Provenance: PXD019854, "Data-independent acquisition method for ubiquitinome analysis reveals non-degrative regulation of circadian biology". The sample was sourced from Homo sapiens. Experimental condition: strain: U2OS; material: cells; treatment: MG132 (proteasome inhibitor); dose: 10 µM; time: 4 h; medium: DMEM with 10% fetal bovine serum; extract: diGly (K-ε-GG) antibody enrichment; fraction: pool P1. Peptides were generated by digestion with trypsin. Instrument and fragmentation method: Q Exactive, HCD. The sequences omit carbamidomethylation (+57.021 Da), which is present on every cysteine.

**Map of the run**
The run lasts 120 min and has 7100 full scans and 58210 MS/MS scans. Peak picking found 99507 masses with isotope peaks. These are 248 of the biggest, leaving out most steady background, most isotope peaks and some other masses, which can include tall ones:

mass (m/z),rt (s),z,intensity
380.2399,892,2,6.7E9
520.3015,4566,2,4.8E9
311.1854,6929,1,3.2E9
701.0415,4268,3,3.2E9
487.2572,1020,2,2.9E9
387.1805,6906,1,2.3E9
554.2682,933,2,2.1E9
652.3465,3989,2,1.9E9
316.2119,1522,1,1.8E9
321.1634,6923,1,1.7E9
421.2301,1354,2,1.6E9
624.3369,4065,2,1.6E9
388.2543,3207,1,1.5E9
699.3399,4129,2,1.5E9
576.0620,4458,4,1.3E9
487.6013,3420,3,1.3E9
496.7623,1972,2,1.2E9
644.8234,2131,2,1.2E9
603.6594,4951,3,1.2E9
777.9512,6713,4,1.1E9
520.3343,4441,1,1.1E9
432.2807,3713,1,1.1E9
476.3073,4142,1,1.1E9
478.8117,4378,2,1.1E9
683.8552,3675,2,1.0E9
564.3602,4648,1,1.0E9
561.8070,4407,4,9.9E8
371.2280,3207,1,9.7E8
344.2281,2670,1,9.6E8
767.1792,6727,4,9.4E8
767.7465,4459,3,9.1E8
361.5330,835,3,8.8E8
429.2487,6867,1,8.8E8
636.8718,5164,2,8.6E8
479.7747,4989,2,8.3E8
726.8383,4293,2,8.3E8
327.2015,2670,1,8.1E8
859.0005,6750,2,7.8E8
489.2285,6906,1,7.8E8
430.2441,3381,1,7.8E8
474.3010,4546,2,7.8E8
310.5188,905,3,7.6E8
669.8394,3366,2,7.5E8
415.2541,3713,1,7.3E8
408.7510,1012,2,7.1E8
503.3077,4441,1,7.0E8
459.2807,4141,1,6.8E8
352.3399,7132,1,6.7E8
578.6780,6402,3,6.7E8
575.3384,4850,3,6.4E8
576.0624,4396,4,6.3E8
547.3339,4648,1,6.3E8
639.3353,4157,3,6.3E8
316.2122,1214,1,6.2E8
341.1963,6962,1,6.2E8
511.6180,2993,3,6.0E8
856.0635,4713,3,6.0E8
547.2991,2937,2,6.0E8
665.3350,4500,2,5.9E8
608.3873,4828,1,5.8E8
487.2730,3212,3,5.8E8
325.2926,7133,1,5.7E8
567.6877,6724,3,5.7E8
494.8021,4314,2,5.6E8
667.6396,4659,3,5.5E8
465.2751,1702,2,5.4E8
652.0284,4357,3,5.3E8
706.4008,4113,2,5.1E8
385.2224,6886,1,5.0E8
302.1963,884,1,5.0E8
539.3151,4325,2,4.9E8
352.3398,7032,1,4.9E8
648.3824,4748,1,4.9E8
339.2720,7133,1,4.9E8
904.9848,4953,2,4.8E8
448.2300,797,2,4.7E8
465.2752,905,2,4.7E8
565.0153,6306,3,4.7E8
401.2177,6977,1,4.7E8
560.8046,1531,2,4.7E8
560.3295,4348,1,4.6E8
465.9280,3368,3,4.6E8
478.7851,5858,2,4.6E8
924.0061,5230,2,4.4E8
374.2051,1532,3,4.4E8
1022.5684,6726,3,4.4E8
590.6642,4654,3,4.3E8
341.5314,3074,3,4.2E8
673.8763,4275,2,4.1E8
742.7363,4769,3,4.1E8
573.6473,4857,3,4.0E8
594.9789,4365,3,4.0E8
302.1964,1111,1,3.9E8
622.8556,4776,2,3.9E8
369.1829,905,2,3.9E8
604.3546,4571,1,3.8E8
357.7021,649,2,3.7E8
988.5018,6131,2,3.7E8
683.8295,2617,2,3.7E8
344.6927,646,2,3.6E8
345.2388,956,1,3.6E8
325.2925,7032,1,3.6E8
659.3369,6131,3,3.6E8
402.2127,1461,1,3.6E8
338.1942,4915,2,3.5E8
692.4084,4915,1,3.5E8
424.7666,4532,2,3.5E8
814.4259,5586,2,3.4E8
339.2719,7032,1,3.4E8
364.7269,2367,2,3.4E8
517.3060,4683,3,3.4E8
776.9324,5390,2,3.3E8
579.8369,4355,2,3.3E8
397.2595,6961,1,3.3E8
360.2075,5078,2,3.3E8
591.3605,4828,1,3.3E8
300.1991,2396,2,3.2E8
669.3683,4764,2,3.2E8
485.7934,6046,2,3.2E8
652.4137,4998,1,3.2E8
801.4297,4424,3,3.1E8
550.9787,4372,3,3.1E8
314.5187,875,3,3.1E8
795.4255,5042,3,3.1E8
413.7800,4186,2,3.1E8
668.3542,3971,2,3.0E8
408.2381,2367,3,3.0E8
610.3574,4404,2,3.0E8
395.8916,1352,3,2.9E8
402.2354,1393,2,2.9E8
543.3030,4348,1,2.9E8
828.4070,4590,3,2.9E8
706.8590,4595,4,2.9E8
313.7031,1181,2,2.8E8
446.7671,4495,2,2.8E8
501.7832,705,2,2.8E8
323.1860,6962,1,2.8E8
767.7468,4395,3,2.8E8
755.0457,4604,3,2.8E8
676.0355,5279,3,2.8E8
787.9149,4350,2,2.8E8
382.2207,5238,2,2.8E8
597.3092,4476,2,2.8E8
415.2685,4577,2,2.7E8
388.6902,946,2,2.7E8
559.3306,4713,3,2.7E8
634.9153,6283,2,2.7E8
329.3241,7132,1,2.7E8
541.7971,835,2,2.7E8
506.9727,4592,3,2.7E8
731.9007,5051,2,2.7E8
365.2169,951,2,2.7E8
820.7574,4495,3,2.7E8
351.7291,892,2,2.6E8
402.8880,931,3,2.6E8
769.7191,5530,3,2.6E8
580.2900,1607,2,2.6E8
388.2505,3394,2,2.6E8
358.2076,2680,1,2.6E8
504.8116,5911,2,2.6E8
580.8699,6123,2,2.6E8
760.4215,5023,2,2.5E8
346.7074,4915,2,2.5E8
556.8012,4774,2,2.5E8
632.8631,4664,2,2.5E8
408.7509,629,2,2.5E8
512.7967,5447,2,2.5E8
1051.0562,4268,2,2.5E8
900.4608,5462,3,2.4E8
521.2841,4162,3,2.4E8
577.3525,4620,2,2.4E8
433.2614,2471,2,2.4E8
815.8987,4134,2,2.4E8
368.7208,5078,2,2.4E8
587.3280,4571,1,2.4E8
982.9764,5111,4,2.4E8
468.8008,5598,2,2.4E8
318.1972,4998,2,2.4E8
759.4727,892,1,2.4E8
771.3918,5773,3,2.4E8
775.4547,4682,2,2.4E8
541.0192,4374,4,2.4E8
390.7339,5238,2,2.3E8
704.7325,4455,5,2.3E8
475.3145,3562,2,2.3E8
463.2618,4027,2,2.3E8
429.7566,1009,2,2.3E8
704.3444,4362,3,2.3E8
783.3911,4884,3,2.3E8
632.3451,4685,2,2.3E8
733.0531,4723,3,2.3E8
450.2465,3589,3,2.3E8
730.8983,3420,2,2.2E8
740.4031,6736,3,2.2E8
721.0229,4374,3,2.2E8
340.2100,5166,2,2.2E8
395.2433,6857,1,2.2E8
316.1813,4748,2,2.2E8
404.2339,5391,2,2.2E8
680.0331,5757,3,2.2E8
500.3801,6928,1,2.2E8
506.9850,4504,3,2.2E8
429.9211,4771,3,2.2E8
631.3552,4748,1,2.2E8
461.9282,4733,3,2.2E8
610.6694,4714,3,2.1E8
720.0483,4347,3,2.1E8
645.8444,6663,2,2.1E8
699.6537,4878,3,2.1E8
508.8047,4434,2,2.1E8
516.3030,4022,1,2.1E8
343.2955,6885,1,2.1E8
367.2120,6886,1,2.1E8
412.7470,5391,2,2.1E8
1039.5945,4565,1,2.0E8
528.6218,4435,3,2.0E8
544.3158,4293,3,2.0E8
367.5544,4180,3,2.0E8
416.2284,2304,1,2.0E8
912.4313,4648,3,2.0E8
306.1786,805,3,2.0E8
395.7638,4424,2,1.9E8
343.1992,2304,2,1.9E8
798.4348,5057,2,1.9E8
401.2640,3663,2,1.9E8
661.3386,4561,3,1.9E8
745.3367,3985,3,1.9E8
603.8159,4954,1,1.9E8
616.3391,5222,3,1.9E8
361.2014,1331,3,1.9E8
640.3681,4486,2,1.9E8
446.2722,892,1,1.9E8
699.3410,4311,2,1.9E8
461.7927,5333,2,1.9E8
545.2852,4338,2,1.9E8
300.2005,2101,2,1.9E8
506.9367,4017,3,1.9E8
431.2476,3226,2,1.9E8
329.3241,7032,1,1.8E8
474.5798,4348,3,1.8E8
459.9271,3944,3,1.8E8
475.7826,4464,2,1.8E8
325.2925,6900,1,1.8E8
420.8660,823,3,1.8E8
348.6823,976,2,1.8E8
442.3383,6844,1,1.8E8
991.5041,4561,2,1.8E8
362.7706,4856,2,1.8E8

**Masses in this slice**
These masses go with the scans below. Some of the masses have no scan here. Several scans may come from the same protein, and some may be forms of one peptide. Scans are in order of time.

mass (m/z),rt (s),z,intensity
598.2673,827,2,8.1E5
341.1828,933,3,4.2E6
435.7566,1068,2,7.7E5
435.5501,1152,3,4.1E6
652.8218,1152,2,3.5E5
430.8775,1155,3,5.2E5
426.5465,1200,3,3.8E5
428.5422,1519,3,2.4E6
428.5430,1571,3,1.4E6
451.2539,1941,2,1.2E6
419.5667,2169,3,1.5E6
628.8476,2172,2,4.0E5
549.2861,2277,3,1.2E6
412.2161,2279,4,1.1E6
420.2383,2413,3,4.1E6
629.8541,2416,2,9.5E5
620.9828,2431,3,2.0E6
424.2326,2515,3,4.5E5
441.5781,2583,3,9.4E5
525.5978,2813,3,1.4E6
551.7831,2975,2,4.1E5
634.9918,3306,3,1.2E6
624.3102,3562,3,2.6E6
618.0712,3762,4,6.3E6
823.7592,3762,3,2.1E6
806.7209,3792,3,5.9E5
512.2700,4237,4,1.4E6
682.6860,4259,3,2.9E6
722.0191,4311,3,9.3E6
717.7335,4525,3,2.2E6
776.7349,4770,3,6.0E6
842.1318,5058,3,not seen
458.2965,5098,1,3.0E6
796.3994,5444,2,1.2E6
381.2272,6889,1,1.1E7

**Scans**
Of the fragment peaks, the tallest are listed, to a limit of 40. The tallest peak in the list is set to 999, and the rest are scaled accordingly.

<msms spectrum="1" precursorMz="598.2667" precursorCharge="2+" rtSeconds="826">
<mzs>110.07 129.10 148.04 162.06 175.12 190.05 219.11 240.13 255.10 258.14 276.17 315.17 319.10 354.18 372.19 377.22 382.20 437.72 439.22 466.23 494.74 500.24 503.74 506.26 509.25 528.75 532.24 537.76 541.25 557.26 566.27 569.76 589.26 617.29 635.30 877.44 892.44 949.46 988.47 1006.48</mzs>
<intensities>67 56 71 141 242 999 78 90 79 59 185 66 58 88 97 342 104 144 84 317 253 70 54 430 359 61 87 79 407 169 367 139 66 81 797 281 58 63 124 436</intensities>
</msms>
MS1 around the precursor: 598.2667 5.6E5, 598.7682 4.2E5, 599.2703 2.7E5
Best candidate: [+42.0106]-M[+15.9949]EK[+114.0429]EETTR (confidence 0.99)
Peak annotations:
162.06 → a1
175.12 → y1
190.05 → b1
255.10 → b2-CH4SO
276.17 → y2
319.10 → b2
354.18 → internal-EK[+114.0429]-H2O
372.19 → internal-EK[+114.0429]
377.22 → y3
439.22 → y6^2
494.74 → y7-H2O^2
503.74 → y7^2
506.26 → y4
566.27 → p-CH4SO^2
589.26 → p-H2O^2
617.29 → y5-H2O
635.30 → y5
877.44 → y6
988.47 → y7-H2O
1006.48 → y7

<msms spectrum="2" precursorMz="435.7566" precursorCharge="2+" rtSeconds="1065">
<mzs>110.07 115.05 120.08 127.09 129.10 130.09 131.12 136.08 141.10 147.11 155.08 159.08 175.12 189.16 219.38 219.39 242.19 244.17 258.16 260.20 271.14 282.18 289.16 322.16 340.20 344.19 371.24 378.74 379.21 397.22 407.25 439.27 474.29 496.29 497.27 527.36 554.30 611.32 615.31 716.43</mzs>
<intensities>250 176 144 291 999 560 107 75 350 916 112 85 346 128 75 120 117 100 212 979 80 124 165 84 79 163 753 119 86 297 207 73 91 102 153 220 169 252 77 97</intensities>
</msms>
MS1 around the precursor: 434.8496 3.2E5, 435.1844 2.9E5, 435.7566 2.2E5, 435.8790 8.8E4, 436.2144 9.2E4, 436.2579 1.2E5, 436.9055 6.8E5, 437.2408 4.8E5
Best candidate: GPK[+114.0429]VDIK (confidence 0.99)
Peak annotations:
127.09 → a2
129.10 → y1-H2O
130.09 → y1-NH3
147.11 → y1
155.08 → b2
242.19 → y2-H2O
260.20 → y2
340.20 → internal-PK[+114.0429]
379.21 → b3-H2O
397.22 → b3
407.25 → y6^2
439.27 → internal-PK[+114.0429]V
474.29 → y4
496.29 → b4
554.30 → internal-PK[+114.0429]VD
611.32 → b5
716.43 → y5

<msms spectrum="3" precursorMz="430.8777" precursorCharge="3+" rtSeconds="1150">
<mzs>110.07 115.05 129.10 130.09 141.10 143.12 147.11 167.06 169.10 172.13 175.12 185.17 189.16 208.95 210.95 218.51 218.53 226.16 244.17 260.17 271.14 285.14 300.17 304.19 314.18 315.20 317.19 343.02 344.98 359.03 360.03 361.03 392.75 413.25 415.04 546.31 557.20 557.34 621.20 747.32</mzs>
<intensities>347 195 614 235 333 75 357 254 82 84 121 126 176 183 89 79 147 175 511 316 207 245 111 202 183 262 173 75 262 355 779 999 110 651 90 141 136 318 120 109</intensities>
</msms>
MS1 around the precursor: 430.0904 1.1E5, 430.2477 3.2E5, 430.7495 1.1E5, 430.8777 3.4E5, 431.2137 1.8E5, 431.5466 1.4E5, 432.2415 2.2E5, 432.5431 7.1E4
Best candidate: M[+15.9949]PDM[+15.9949]NIK[+114.0429]APK (confidence 0.95)
Peak annotations:
129.10 → y1-H2O
130.09 → y1-NH3
147.11 → y1
226.16 → y2-H2O
244.17 → y2
315.20 → y3
557.20 → b5-CH4SO
557.34 → y4
621.20 → b5

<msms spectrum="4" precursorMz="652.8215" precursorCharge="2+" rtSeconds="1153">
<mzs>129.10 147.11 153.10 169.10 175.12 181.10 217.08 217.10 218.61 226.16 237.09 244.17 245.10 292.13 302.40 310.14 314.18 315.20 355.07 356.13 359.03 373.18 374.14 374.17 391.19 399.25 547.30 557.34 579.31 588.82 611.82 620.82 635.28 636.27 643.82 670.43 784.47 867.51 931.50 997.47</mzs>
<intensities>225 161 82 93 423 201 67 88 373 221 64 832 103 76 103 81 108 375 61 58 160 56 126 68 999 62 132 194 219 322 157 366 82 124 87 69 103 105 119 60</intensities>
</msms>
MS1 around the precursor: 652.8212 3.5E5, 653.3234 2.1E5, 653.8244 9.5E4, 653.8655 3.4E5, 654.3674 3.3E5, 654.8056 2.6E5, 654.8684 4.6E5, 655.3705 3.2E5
Best candidate: M[+15.9949]PEM[+15.9949]NIK[+114.0429]APK (confidence 0.99)
Peak annotations:
129.10 → y1-H2O
147.11 → y1
181.10 → b2-CH4SO
217.10 → a2
226.16 → y2-H2O
244.17 → y2
245.10 → b2
310.14 → b3-CH4SO
315.20 → y3
356.13 → b3-H2O
374.14 → b3
547.30 → y9-CH4SO^2
557.34 → y4
579.31 → y9^2
620.82 → p-CH4SO^2
643.82 → p-H2O^2
670.43 → y5
784.47 → y6
867.51 → y7-CH4SO
931.50 → y7

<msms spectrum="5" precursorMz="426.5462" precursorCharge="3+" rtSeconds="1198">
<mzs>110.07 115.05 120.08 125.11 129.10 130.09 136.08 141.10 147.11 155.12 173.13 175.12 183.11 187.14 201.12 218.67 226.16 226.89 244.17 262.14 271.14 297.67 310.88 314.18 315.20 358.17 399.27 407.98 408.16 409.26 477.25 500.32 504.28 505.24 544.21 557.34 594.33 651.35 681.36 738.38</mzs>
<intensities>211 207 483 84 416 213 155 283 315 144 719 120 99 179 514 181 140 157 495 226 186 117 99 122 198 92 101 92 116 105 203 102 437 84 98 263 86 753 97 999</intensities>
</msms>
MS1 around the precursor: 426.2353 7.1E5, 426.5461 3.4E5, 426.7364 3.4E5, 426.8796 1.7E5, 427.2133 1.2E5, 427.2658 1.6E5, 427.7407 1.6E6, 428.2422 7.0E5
Best candidate: M[+15.9949]PEM[+15.9949]SIK[+114.0429]APK (confidence 0.85)
Peak annotations:
129.10 → y1-H2O
130.09 → y1-NH3
147.11 → y1
226.16 → y2-H2O
244.17 → y2
315.20 → y3
544.21 → b5-CH4SO
557.34 → y4

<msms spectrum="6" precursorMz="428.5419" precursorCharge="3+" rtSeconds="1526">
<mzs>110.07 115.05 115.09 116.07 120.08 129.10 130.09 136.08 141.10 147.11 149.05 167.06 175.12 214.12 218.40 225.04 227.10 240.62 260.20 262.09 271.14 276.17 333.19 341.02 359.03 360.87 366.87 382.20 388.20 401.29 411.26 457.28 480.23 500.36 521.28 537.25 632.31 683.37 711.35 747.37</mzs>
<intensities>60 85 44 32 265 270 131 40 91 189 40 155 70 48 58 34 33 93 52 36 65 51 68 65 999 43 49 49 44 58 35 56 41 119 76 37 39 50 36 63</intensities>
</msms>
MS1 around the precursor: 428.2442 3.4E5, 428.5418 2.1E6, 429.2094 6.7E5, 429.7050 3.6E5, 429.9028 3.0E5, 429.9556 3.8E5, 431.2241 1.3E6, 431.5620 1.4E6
Best candidate: FK[+114.0429]M[+15.9949]PEM[+15.9949]NIK (confidence 0.99)
Peak annotations:
120.08 → imm. F
129.10 → y1-H2O
130.09 → y1-NH3
147.11 → y1
260.20 → y2
457.28 → y4-CH4SO
521.28 → y4
537.25 → b3
632.31 → y5-H2O
683.37 → y6-CH4SO
747.37 → y6

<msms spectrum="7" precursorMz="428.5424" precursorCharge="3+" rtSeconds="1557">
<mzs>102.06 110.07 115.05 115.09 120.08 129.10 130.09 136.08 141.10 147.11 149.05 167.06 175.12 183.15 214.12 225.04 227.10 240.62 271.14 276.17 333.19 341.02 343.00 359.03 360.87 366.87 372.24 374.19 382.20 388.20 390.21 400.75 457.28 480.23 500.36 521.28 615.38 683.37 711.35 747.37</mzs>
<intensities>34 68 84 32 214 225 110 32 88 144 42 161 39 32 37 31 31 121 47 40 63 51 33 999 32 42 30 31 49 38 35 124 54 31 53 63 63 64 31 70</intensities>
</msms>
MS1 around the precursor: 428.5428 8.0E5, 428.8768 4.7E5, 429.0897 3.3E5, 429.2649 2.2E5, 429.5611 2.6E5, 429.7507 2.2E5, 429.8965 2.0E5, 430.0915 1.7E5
The same precursor as scan 6. Recurring here: that scan's y1, y4 and y6.
Best candidate: FK[+114.0429]M[+15.9949]PEM[+15.9949]NIK (confidence 0.99)
Peak annotations:
102.06 → imm. E
120.08 → imm. F
129.10 → y1-H2O
130.09 → y1-NH3
147.11 → y1
374.19 → y6^2
390.21 → b2
457.28 → y4-CH4SO
521.28 → y4
683.37 → y6-CH4SO
747.37 → y6

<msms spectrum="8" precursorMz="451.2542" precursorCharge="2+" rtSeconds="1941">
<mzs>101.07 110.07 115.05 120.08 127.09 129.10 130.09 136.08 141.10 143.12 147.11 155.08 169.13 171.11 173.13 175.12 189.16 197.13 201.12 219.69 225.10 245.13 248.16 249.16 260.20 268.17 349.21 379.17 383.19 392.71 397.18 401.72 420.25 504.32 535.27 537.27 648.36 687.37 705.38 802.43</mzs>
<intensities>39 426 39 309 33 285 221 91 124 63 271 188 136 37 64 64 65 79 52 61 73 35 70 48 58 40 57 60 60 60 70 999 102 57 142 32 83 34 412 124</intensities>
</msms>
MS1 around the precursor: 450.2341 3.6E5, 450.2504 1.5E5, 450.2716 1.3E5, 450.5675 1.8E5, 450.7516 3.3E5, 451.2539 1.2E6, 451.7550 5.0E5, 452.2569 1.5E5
Best candidate: VPGIDATTK (confidence 0.99)
Peak annotations:
127.09 → internal-PG-CO
129.10 → y1-H2O
130.09 → y1-NH3
143.12 → internal-GI-CO
147.11 → y1
155.08 → internal-PG
169.13 → a2
171.11 → internal-GI
197.13 → b2
248.16 → y2
268.17 → internal-PGI
349.21 → y3
383.19 → internal-PGID
392.71 → y8-H2O^2
401.72 → y8^2
420.25 → y4
535.27 → y5
648.36 → y6
687.37 → y7-H2O
705.38 → y7
802.43 → y8

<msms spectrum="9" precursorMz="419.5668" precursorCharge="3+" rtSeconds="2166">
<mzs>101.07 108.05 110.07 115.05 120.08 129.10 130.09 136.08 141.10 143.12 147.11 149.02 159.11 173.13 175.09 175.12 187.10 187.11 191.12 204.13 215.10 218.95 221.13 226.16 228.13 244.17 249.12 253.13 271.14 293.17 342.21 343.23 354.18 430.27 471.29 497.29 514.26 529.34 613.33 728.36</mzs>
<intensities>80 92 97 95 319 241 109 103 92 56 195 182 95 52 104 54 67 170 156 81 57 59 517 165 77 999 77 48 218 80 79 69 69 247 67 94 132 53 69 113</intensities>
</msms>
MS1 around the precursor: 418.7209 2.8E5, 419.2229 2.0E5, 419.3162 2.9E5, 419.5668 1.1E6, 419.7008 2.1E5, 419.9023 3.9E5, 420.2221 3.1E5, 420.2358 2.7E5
Best candidate: VK[+114.0429]GDVDVSVPK (confidence 0.99)
Peak annotations:
129.10 → y1-H2O
130.09 → y1-NH3
147.11 → y1
159.11 → internal-VS-CO
187.11 → internal-VS
191.12 → b3-H2O^2
215.10 → internal-DV
226.16 → y2-H2O
244.17 → y2
249.12 → b4-NH3^2
342.21 → b2
343.23 → y3
430.27 → y4
514.26 → b4
529.34 → y5
613.33 → b5
728.36 → b6

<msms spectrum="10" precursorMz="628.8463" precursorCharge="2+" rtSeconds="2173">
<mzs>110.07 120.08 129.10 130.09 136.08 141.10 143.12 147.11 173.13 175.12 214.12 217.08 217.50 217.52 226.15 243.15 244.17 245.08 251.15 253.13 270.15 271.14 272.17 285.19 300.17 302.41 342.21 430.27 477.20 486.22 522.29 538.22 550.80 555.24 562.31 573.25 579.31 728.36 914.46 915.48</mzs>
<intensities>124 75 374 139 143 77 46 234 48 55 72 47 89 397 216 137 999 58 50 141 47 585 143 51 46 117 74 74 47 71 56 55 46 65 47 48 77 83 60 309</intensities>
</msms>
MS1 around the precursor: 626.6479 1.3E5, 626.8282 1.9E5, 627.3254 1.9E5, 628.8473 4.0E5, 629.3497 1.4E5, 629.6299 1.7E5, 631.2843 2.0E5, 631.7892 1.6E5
The same neutral mass as scan 9, in a different charge state and at about the same time. Recurring here: that scan's b2, b6, y1, y2 and y4.
Best candidate: VK[+114.0429]GDVDVSVPK (confidence 0.99)
Peak annotations:
129.10 → y1-H2O
130.09 → y1-NH3
147.11 → y1
226.15 → y2-H2O
244.17 → y2
342.21 → b2
430.27 → y4
579.31 → y10^2
728.36 → b6
914.46 → b8
915.48 → y9

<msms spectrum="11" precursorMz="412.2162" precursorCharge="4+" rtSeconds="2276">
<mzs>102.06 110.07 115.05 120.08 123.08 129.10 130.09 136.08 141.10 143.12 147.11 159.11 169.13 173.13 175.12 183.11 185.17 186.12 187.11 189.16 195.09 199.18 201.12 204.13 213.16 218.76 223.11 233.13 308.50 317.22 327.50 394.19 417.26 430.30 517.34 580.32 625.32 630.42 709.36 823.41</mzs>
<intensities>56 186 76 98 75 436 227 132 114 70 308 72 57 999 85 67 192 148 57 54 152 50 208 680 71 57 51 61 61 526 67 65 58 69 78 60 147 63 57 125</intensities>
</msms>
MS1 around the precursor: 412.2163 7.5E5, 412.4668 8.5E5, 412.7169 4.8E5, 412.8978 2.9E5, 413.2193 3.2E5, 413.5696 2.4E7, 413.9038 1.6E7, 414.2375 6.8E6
Best candidate: M[+15.9949]LM[+15.9949]HGK[+114.0429]EVGSIIGK (confidence 0.90)
Peak annotations:
102.06 → imm. E
110.07 → imm. H
129.10 → y1-H2O
130.09 → y1-NH3
147.11 → y1
159.11 → y3^2
186.12 → y2-H2O
187.11 → y2-NH3
204.13 → y2
233.13 → a2
317.22 → y3
430.30 → y4
517.34 → y5

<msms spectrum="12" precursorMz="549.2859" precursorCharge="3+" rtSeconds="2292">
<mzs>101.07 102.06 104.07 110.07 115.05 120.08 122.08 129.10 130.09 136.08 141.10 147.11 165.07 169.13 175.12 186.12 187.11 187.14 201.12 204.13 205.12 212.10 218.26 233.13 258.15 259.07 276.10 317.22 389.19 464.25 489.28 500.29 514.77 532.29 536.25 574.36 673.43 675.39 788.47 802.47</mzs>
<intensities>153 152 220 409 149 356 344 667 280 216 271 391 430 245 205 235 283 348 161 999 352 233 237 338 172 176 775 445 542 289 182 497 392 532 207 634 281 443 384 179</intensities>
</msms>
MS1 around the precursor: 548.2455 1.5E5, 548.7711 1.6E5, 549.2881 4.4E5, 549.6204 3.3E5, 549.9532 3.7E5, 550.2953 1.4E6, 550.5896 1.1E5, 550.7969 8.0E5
The same neutral mass as scan 11, in a different charge state and at about the same time. The peaks in common include that scan's y1, y2 and y3.
Best candidate: M[+15.9949]LM[+15.9949]HGK[+114.0429]EVGSIIGK (confidence 0.90)
Peak annotations:
102.06 → imm. E
110.07 → imm. H
129.10 → y1-H2O
130.09 → y1-NH3
147.11 → y1
186.12 → y2-H2O
187.11 → y2-NH3
204.13 → y2
233.13 → a2
258.15 → internal-GSI
317.22 → y3
574.36 → y6
673.43 → y7
802.47 → y8

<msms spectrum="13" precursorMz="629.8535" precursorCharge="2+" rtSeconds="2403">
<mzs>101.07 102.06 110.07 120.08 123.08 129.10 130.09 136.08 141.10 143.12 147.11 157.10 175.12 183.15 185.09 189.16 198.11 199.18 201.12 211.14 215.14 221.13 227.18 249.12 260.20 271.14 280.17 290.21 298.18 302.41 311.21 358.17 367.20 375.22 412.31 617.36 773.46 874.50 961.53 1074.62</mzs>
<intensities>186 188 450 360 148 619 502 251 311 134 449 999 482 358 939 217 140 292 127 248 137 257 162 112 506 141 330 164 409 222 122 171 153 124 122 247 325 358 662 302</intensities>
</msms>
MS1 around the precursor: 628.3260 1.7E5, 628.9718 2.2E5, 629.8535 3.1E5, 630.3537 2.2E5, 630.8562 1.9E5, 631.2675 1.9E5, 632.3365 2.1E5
Best candidate: SPLSTGVK[+114.0429]DLK (confidence 0.99)
Peak annotations:
129.10 → y1-H2O
130.09 → y1-NH3
147.11 → y1
157.10 → a2
183.15 → internal-PL-CO
185.09 → b2
201.12 → internal-LS
211.14 → internal-PL
260.20 → y2
280.17 → b3-H2O
298.18 → b3
358.17 → internal-K[+114.0429]D
367.20 → b4-H2O
375.22 → y3
617.36 → y4
773.46 → y6
874.50 → y7
961.53 → y8
1074.62 → y9

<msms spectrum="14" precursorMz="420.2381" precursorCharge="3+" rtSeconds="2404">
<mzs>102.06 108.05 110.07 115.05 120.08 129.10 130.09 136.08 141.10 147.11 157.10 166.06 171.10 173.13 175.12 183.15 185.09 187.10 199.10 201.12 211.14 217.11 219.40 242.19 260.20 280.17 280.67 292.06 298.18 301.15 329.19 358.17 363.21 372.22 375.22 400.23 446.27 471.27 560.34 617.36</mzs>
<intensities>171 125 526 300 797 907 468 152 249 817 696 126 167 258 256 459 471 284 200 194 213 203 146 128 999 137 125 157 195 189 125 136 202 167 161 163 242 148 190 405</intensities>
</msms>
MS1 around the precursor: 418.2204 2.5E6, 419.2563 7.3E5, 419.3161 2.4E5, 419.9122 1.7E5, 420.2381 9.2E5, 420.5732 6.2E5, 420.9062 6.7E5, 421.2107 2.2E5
Same neutral mass as scan 13, at another charge and at about the same time. The peaks in common include scan 13's b2, b3, y1, y2, y3 and y4.
Best candidate: SPLSTGVK[+114.0429]DLK (confidence 0.99)
Peak annotations:
129.10 → y1-H2O
130.09 → y1-NH3
147.11 → y1
157.10 → a2
185.09 → b2
242.19 → y2-H2O
260.20 → y2
280.17 → b3-H2O
298.18 → b3
375.22 → y3
617.36 → y4

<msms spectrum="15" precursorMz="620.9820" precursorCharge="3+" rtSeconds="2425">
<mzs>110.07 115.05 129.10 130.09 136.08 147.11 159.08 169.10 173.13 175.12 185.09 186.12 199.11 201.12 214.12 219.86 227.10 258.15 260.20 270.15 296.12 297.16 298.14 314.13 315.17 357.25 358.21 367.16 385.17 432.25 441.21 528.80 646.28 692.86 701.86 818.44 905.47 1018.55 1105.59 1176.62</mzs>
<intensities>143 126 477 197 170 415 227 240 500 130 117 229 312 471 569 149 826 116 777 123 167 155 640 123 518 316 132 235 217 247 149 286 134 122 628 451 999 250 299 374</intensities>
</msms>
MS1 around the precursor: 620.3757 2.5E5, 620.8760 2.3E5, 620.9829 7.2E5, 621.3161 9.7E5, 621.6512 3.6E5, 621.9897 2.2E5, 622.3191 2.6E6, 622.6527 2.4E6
Best candidate: GGVTGSPEASISGSK[+114.0429]GDLK (confidence 0.99)
Peak annotations:
115.05 → b2
129.10 → y1-H2O
130.09 → y1-NH3
147.11 → y1
159.08 → internal-TG
173.13 → internal-VT-CO
185.09 → internal-SP
186.12 → a3
199.11 → internal-PE-CO
201.12 → internal-VT
214.12 → b3
227.10 → internal-PE
258.15 → internal-GVT
260.20 → y2
296.12 → internal-SPE-H2O
297.16 → b4-H2O
298.14 → internal-PEA
314.13 → internal-SPE
315.17 → b4
385.17 → internal-SPEA
432.25 → y4
441.21 → b6-H2O
692.86 → y13-H2O^2
701.86 → y13^2
818.44 → y7
905.47 → y8
1018.55 → y9
1105.59 → y10
1176.62 → y11

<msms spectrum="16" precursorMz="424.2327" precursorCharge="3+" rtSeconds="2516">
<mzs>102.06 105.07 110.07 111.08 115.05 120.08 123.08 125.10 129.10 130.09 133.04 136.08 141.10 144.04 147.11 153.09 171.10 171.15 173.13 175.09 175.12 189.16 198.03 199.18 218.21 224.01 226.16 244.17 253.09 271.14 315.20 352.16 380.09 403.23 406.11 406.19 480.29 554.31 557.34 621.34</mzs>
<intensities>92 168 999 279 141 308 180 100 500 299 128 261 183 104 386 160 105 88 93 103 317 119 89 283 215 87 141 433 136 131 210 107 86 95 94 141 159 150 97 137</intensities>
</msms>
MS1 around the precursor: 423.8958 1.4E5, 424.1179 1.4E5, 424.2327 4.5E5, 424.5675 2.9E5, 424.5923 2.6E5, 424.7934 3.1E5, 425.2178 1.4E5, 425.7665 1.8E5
Best candidate: M[+15.9949]PEINIK[+114.0429]APK (confidence 0.90)
Peak annotations:
102.06 → imm. E
129.10 → y1-H2O
130.09 → y1-NH3
147.11 → y1
226.16 → y2-H2O
244.17 → y2
315.20 → y3
557.34 → y4

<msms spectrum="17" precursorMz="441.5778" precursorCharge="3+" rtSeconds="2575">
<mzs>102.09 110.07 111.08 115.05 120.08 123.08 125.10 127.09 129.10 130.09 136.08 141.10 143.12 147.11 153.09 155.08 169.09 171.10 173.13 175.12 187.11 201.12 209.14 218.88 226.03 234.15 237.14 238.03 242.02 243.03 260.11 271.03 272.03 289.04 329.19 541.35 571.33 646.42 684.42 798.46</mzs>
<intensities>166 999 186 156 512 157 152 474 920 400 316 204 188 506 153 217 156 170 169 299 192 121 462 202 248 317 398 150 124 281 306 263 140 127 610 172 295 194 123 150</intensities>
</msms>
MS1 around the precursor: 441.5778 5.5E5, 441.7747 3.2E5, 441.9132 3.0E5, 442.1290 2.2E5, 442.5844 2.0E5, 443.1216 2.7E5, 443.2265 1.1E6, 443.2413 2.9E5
Best candidate: GPGVDVNLK[+114.0429]GPR (confidence 0.99)
Peak annotations:
127.09 → a2
155.08 → b2
175.12 → y1
329.19 → y3
571.33 → y4
684.42 → y5
798.46 → y6

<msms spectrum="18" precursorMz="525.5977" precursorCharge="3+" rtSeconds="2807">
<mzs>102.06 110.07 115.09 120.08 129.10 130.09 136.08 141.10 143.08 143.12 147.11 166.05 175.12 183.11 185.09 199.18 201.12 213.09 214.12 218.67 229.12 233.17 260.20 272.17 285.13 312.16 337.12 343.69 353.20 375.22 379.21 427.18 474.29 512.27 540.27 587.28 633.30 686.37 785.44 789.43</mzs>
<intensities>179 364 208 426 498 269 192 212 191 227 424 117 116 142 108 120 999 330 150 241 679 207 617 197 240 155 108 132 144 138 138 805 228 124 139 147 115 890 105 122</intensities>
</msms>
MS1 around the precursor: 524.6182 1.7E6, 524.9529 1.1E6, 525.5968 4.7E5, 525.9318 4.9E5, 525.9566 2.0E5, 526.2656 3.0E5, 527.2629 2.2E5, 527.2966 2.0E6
Best candidate: VEGDM[+15.9949]K[+114.0429]VPDVDIK (confidence 0.99)
Peak annotations:
102.06 → imm. E
129.10 → y1-H2O
130.09 → y1-NH3
147.11 → y1
185.09 → internal-PD-CO
201.12 → a2
213.09 → internal-PD
229.12 → b2
260.20 → y2
312.16 → internal-VPD
343.69 → y6^2
375.22 → y3
427.18 → internal-PDVD
474.29 → y4
540.27 → internal-PDVDI
686.37 → y6
785.44 → y7

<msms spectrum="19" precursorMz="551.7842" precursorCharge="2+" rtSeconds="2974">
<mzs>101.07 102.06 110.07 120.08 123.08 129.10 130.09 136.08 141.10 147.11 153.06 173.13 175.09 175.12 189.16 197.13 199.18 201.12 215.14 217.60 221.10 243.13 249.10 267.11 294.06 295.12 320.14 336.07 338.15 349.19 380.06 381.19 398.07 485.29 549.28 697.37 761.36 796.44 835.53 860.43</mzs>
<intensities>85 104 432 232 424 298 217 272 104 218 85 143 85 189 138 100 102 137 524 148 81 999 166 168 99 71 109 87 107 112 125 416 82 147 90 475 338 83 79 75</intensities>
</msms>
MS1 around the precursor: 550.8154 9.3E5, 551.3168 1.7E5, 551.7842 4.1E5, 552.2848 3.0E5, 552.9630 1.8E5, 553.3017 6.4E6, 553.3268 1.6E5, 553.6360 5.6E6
Best candidate: LEVPDM[+15.9949]NIR (confidence 0.55)
Peak annotations:
102.06 → imm. E
175.12 → y1
215.14 → a2
243.13 → b2
349.19 → y6-CH4SO^2
381.19 → y6^2
485.29 → y4-CH4SO
549.28 → y4
697.37 → y6-CH4SO
761.36 → y6
796.44 → y7-CH4SO
860.43 → y7

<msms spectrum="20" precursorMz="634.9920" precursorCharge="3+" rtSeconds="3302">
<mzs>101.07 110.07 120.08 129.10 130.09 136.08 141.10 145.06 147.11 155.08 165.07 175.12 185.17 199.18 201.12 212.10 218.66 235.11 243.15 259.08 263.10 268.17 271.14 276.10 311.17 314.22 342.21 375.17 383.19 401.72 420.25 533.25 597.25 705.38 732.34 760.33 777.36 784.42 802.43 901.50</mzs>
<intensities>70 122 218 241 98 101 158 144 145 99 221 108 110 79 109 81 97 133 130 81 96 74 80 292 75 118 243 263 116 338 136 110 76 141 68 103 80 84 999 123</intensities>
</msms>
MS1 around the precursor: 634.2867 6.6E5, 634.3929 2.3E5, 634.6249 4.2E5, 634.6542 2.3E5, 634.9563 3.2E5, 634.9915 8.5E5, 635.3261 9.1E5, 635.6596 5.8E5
Against scan 8, this peptide measures about 1001.46 Da heavier. The peaks in common include scan 8's y1, y4, y7, y8 and y8^2.
Best candidate: M[+15.9949]QVGGDGVK[+114.0429]VPGIDATTK (confidence 0.90)
Peak annotations:
101.07 → imm. Q
129.10 → y1-H2O
130.09 → y1-NH3
147.11 → y1
155.08 → internal-PG
212.10 → b2-CH4SO
259.08 → b2-NH3
268.17 → internal-PGI
276.10 → b2
311.17 → b3-CH4SO
314.22 → internal-VK[+114.0429]-CO
342.21 → internal-VK[+114.0429]
375.17 → b3
383.19 → internal-PGID
401.72 → y8^2
420.25 → y4
705.38 → y7
732.34 → a8
760.33 → b8
784.42 → y8-H2O
802.43 → y8
901.50 → y9

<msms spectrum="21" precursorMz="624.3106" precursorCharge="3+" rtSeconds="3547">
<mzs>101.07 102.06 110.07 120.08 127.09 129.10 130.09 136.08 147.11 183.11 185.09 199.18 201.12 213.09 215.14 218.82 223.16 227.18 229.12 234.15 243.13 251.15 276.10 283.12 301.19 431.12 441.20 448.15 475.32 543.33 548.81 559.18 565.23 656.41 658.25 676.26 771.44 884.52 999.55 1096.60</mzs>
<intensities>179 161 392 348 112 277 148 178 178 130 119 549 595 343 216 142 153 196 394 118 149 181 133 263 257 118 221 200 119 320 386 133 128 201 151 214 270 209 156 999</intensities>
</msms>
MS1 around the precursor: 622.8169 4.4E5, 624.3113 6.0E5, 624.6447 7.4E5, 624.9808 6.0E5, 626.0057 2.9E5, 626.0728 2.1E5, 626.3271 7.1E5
Best candidate: VEGDM[+15.9949]QVPDLDIK[+114.0429]GPK (confidence 0.99)
Peak annotations:
101.07 → imm. Q
102.06 → imm. E
129.10 → y1-H2O
130.09 → y1-NH3
147.11 → y1
185.09 → internal-PD-CO
201.12 → a2
213.09 → internal-PD
229.12 → b2
276.10 → internal-M[+15.9949]Q
301.19 → y3
441.20 → internal-PDLD
448.15 → internal-GDM[+15.9949]Q
543.33 → y4
548.81 → y9^2
656.41 → y5
658.25 → b6-H2O
676.26 → b6
771.44 → y6
884.52 → y7
999.55 → y8
1096.60 → y9

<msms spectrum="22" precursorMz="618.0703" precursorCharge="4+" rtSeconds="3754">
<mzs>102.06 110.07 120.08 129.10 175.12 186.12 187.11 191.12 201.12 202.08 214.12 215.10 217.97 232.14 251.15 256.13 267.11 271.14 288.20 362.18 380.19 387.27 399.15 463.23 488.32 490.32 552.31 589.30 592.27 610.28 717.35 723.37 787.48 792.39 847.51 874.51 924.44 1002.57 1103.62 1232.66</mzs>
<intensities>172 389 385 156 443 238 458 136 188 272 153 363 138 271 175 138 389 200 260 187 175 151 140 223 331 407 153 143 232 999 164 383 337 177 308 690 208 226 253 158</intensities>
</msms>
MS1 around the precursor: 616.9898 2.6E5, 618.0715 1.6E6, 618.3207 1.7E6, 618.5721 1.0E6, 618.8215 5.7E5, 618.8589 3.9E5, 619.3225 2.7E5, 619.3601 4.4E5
Best candidate: HELTEISNVDVETQSGK[+114.0429]TVIR (confidence 0.99)
Peak annotations:
102.06 → imm. E
110.07 → imm. H
175.12 → y1
186.12 → internal-NV-CO
187.11 → internal-VD-CO
201.12 → internal-IS
202.08 → internal-SN
214.12 → internal-NV
215.10 → internal-VD
267.11 → b2
288.20 → y2
380.19 → b3
387.27 → y3
463.23 → b4-H2O
488.32 → y4
552.31 → y9^2
592.27 → b5-H2O
610.28 → b5
723.37 → b6
787.48 → y6
792.39 → b7-H2O
874.51 → y7
924.44 → b8
1002.57 → y8
1103.62 → y9
1232.66 → y10

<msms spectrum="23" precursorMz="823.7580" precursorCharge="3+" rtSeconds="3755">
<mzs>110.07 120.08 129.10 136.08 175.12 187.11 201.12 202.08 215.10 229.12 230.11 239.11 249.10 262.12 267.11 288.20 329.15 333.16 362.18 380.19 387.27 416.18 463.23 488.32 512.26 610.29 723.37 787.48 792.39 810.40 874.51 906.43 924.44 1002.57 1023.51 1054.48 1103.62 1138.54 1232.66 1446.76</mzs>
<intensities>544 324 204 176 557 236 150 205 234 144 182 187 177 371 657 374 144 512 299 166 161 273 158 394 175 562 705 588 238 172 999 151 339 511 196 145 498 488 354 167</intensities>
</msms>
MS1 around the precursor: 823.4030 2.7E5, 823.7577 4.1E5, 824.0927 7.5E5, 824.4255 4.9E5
The same neutral mass as scan 22, at another charge and at about the same time. Shared peaks include that scan's y2, y3, y4, y6, y7, y8, y9 and y10.
Best candidate: HELTEISNVDVETQSGK[+114.0429]TVIR (confidence 0.99)
Peak annotations:
110.07 → imm. H
175.12 → y1
187.11 → internal-VD-CO
201.12 → internal-IS
202.08 → internal-SN
215.10 → internal-VD
229.12 → internal-VE
230.11 → internal-TQ
239.11 → a2
249.10 → b2-H2O
267.11 → b2
288.20 → y2
329.15 → internal-NVD
362.18 → b6^2
380.19 → b3
387.27 → y3
416.18 → internal-SNVD
463.23 → b4-H2O
488.32 → y4
512.26 → b9^2
610.29 → b5
723.37 → b6
787.48 → y6
792.39 → b7-H2O
810.40 → b7
874.51 → y7
906.43 → b8-H2O
924.44 → b8
1002.57 → y8
1023.51 → b9
1103.62 → y9
1138.54 → b10
1232.66 → y10
1446.76 → y12

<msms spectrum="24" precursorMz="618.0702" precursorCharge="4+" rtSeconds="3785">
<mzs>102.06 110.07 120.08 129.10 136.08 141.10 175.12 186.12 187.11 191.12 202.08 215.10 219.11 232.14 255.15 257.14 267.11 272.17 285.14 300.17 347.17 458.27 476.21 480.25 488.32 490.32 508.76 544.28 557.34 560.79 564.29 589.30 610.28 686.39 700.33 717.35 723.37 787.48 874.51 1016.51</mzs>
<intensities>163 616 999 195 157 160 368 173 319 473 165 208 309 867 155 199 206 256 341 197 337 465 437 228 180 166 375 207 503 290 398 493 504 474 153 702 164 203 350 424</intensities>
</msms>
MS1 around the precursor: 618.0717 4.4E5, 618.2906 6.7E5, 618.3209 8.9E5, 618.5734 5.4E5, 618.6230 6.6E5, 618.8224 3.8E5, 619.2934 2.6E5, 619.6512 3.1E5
Same precursor as scan 22. Shared peaks include that scan's b2, b5, b6, y1, y4, y6 and y7.
Best candidate: HELTEISNVDVETQSGK[+114.0429]TVIR (confidence 0.90)
Peak annotations:
102.06 → imm. E
110.07 → imm. H
175.12 → y1
267.11 → b2
488.32 → y4
610.28 → b5
723.37 → b6
787.48 → y6
874.51 → y7

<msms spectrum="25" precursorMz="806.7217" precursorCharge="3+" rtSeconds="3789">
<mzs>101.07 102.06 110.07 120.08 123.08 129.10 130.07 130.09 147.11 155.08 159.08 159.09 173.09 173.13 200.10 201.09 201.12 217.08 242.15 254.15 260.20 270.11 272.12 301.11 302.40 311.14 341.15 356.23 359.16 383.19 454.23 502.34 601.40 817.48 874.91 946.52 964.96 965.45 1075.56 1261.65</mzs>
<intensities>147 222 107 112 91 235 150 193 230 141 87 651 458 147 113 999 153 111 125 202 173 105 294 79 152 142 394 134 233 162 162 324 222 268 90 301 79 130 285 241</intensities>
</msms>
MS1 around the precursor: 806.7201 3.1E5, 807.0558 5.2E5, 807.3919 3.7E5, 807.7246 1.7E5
Best candidate: AEASIQAGAGDGEWEESEVK[+114.0429]LK (confidence 0.99)
Peak annotations:
101.07 → imm. Q
102.06 → imm. E
129.10 → y1-H2O
130.09 → y1-NH3
147.11 → y1
159.08 → internal-AS
159.09 → imm. W
173.09 → a2
173.13 → internal-SI-CO
200.10 → internal-QA
201.09 → b2
201.12 → internal-SI
217.08 → internal-ES
242.15 → internal-IQ
260.20 → y2
272.12 → b3
301.11 → internal-GAGD
341.15 → b4-H2O
356.23 → internal-K[+114.0429]L
359.16 → b4
454.23 → b5-H2O
502.34 → y3
601.40 → y4
817.48 → y6
946.52 → y7
964.96 → y17-H2O^2
965.45 → y17-NH3^2
1075.56 → y8
1261.65 → y9

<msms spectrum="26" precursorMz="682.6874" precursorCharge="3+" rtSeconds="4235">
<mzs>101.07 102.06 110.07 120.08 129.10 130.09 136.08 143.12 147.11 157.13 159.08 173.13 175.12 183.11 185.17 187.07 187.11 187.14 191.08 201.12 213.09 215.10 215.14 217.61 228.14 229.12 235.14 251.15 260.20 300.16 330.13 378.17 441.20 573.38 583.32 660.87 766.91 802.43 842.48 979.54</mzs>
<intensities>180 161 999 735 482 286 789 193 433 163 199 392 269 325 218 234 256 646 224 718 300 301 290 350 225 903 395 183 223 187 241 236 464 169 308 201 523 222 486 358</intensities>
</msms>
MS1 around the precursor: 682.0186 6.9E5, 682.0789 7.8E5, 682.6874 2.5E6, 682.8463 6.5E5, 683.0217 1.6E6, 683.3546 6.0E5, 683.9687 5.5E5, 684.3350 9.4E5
Best candidate: IDVDAPDIDIHGPDAK[+114.0429]LK (confidence 0.99)
Peak annotations:
110.07 → imm. H
129.10 → y1-H2O
130.09 → y1-NH3
147.11 → y1
201.12 → a2
229.12 → b2
260.20 → y2
330.13 → internal-DVD
441.20 → internal-PDID
573.38 → y4
660.87 → y11^2
766.91 → y13^2
802.43 → y14^2
842.48 → y7
979.54 → y8

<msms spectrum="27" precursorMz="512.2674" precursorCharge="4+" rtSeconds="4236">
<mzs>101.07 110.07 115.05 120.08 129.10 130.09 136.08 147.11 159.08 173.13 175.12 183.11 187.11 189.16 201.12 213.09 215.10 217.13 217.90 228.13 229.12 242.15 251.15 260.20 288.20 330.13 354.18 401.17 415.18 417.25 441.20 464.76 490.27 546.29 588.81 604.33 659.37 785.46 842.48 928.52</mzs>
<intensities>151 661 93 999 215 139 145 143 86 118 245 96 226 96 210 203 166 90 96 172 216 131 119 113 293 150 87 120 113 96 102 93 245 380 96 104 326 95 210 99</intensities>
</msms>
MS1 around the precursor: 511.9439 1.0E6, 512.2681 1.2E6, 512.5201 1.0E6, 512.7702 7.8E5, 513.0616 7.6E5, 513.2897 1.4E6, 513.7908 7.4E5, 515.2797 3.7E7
Same neutral mass as scan 26, in a different charge state and at about the same time. Shared peaks include that scan's b2, y1, y2 and y7.
Best candidate: IDVDAPDIDIHGPDAK[+114.0429]LK (confidence 0.90)
Peak annotations:
110.07 → imm. H
129.10 → y1-H2O
130.09 → y1-NH3
147.11 → y1
201.12 → a2
229.12 → b2
260.20 → y2
330.13 → internal-DVD
401.17 → internal-DVDA
441.20 → internal-PDID
490.27 → y8^2
604.33 → y10^2
785.46 → y6
842.48 → y7

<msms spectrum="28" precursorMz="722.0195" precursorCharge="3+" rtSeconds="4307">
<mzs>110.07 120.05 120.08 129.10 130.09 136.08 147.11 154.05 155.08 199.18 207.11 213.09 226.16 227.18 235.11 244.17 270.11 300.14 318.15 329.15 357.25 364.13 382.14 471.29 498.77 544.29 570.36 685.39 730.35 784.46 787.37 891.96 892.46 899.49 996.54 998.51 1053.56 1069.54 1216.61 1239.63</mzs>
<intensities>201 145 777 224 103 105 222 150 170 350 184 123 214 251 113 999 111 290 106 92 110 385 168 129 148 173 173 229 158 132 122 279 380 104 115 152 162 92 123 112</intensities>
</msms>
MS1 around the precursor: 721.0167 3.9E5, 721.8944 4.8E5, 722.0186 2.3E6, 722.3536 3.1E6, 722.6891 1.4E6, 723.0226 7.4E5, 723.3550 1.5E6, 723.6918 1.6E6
Best candidate: FSM[+15.9949]PGFK[+114.0429]GEGPDVDVNLPK (confidence 0.99)
Peak annotations:
120.08 → imm. F
129.10 → y1-H2O
130.09 → y1-NH3
147.11 → y1
155.08 → internal-PG
207.11 → a2
213.09 → internal-PD
226.16 → y2-H2O
235.11 → b2
244.17 → y2
270.11 → internal-GPD
318.15 → b3-CH4SO
329.15 → internal-DVN
357.25 → y3
364.13 → b3-H2O
382.14 → b3
471.29 → y4
498.77 → y9^2
544.29 → internal-PGFK[+114.0429]
570.36 → y5
685.39 → y6
730.35 → internal-PGFK[+114.0429]GE
784.46 → y7
891.96 → y16^2
892.46 → y16^2 13C
899.49 → y8
996.54 → y9
1053.56 → y10
1239.63 → y12

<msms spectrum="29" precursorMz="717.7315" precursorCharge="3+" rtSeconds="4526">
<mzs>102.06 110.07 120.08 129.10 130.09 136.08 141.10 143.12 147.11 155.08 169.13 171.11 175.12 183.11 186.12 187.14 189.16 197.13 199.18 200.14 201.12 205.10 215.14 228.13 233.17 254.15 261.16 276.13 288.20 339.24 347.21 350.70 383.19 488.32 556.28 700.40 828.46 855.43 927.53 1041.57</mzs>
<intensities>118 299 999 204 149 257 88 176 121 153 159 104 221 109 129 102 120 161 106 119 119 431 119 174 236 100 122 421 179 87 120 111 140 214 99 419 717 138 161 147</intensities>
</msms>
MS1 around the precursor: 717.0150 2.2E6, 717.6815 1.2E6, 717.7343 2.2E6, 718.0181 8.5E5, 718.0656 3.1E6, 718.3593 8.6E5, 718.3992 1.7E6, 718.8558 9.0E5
Best candidate: VPGIDATTK[+114.0429]LNVGAPDVTLR (confidence 0.90)
Peak annotations:
169.13 → a2
175.12 → y1
186.12 → y3-H2O^2
197.13 → b2
228.13 → internal-VGA
254.15 → b3
288.20 → y2
350.70 → y6^2
383.19 → internal-PGID
488.32 → y4
700.40 → y6
828.46 → y8
927.53 → y9
1041.57 → y10

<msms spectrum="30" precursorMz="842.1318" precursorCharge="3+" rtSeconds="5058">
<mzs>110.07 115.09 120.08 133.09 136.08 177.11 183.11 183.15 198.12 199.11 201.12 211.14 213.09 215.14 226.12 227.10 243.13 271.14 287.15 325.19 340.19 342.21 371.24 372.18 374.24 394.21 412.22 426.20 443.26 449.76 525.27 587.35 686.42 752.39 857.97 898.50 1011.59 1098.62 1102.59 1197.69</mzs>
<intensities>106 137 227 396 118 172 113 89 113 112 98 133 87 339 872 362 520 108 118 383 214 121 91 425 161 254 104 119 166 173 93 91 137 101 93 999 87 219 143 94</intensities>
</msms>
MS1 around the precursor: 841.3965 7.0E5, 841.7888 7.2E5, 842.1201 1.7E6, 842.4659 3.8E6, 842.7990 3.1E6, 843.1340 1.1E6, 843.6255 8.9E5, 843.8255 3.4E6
Best candidate: VK[+114.0429]TPSFGISAPQVSIPDVNVNLK (confidence 0.90)
Peak annotations:
120.08 → imm. F
325.19 → b2-NH3
342.21 → b2
374.24 → y3
412.22 → internal-PQVS
426.20 → internal-PDVN
443.26 → b3
449.76 → y8^2
525.27 → internal-PDVNV
587.35 → y5
686.42 → y6
898.50 → y8
1011.59 → y9
1098.62 → y10
1102.59 → b10
1197.69 → y11

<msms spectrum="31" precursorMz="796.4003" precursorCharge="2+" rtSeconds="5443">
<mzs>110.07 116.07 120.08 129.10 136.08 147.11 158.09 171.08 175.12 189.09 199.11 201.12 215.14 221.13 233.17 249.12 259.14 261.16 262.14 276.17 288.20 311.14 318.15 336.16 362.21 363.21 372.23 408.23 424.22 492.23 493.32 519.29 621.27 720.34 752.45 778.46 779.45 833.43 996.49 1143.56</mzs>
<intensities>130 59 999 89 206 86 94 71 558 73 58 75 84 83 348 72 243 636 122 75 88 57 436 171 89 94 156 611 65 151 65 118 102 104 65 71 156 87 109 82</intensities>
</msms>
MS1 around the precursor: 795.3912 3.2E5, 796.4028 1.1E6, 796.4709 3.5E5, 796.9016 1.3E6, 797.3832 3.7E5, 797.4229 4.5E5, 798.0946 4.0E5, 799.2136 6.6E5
Best candidate: STFLFYLVETEDK (confidence 0.99)
Peak annotations:
120.08 → imm. F
129.10 → y1-H2O
136.08 → imm. Y
147.11 → y1
171.08 → b2-H2O
189.09 → b2
262.14 → y2
318.15 → b3-H2O
336.16 → b3
362.21 → internal-TFL
408.23 → internal-FLF
424.22 → internal-LFY
492.23 → y4
621.27 → y5
720.34 → y6
833.43 → y7
996.49 → y8
1143.56 → y9

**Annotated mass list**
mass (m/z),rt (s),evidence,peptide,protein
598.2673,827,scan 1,[+42.0106]-M[+15.9949]EK[+114.0429]EETTR,AHNAK
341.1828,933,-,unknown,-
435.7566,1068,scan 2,GPK[+114.0429]VDIK,AHNAK
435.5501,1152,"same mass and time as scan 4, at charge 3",M[+15.9949]PEM[+15.9949]NIK[+114.0429]APK,AHNAK
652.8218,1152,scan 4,M[+15.9949]PEM[+15.9949]NIK[+114.0429]APK,AHNAK
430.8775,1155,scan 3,M[+15.9949]PDM[+15.9949]NIK[+114.0429]APK,AHNAK
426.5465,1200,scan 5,M[+15.9949]PEM[+15.9949]SIK[+114.0429]APK,AHNAK
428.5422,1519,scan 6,FK[+114.0429]M[+15.9949]PEM[+15.9949]NIK,AHNAK
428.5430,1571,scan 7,FK[+114.0429]M[+15.9949]PEM[+15.9949]NIK,AHNAK
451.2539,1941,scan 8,VPGIDATTK,AHNAK
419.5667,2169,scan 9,VK[+114.0429]GDVDVSVPK,AHNAK
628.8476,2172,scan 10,VK[+114.0429]GDVDVSVPK,AHNAK
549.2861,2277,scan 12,M[+15.9949]LM[+15.9949]HGK[+114.0429]EVGSIIGK,PCBP4
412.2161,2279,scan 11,M[+15.9949]LM[+15.9949]HGK[+114.0429]EVGSIIGK,PCBP4
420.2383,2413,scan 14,SPLSTGVK[+114.0429]DLK,TASOR2
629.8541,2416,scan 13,SPLSTGVK[+114.0429]DLK,TASOR2
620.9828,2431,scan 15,GGVTGSPEASISGSK[+114.0429]GDLK,AHNAK
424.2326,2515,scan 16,M[+15.9949]PEINIK[+114.0429]APK,AHNAK
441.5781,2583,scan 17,GPGVDVNLK[+114.0429]GPR,AHNAK
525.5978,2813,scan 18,VEGDM[+15.9949]K[+114.0429]VPDVDIK,AHNAK
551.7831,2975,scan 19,LEVPDM[+15.9949]NIR (uncertain),"AHNAK, if the peptide is right"
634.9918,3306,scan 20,M[+15.9949]QVGGDGVK[+114.0429]VPGIDATTK,AHNAK
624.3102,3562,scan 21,VEGDM[+15.9949]QVPDLDIK[+114.0429]GPK,AHNAK
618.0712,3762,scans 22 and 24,HELTEISNVDVETQSGK[+114.0429]TVIR,AHNAK
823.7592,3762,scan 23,HELTEISNVDVETQSGK[+114.0429]TVIR,AHNAK
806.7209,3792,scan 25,AEASIQAGAGDGEWEESEVK[+114.0429]LK,AHNAK
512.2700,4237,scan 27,IDVDAPDIDIHGPDAK[+114.0429]LK,AHNAK
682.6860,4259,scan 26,IDVDAPDIDIHGPDAK[+114.0429]LK,AHNAK
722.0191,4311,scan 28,FSM[+15.9949]PGFK[+114.0429]GEGPDVDVNLPK,AHNAK
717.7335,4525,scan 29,VPGIDATTK[+114.0429]LNVGAPDVTLR,AHNAK
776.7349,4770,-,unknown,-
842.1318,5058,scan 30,VK[+114.0429]TPSFGISAPQVSIPDVNVNLK,AHNAK
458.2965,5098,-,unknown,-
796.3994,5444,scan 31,STFLFYLVETEDK,TASOR2
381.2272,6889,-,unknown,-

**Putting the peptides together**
- Scans 1, 2, 3, 4, 5, 6, 7, 8, 9, 10, 15, 16, 17, 18, 20, 21, 22, 23, 24, 25, 26, 27, 28, 29 and 30: 20 peptides of Neuroblast differentiation-associated protein AHNAK (AHNAK, Q09666). These scans cover residues 1-8, 187-207, 806-814, 936-945, 1105-1111, 1209-1219, 3030-3048, 3116-3128, 3260-3277, 3533-3542, 3898-3913, 4711-4720, 4839-4848, 5182-5204, 5338-5366, 5435-5446, 5687-5708 and 5726-5744 of its 5890 residues. Scan 19 may belong here too.
- Scans 13, 14 and 31: 2 peptides of Protein TASOR 2 (TASOR2, Q5VWN6). These scans cover residues 158-168 and 2183-2195 of its 2430 residues.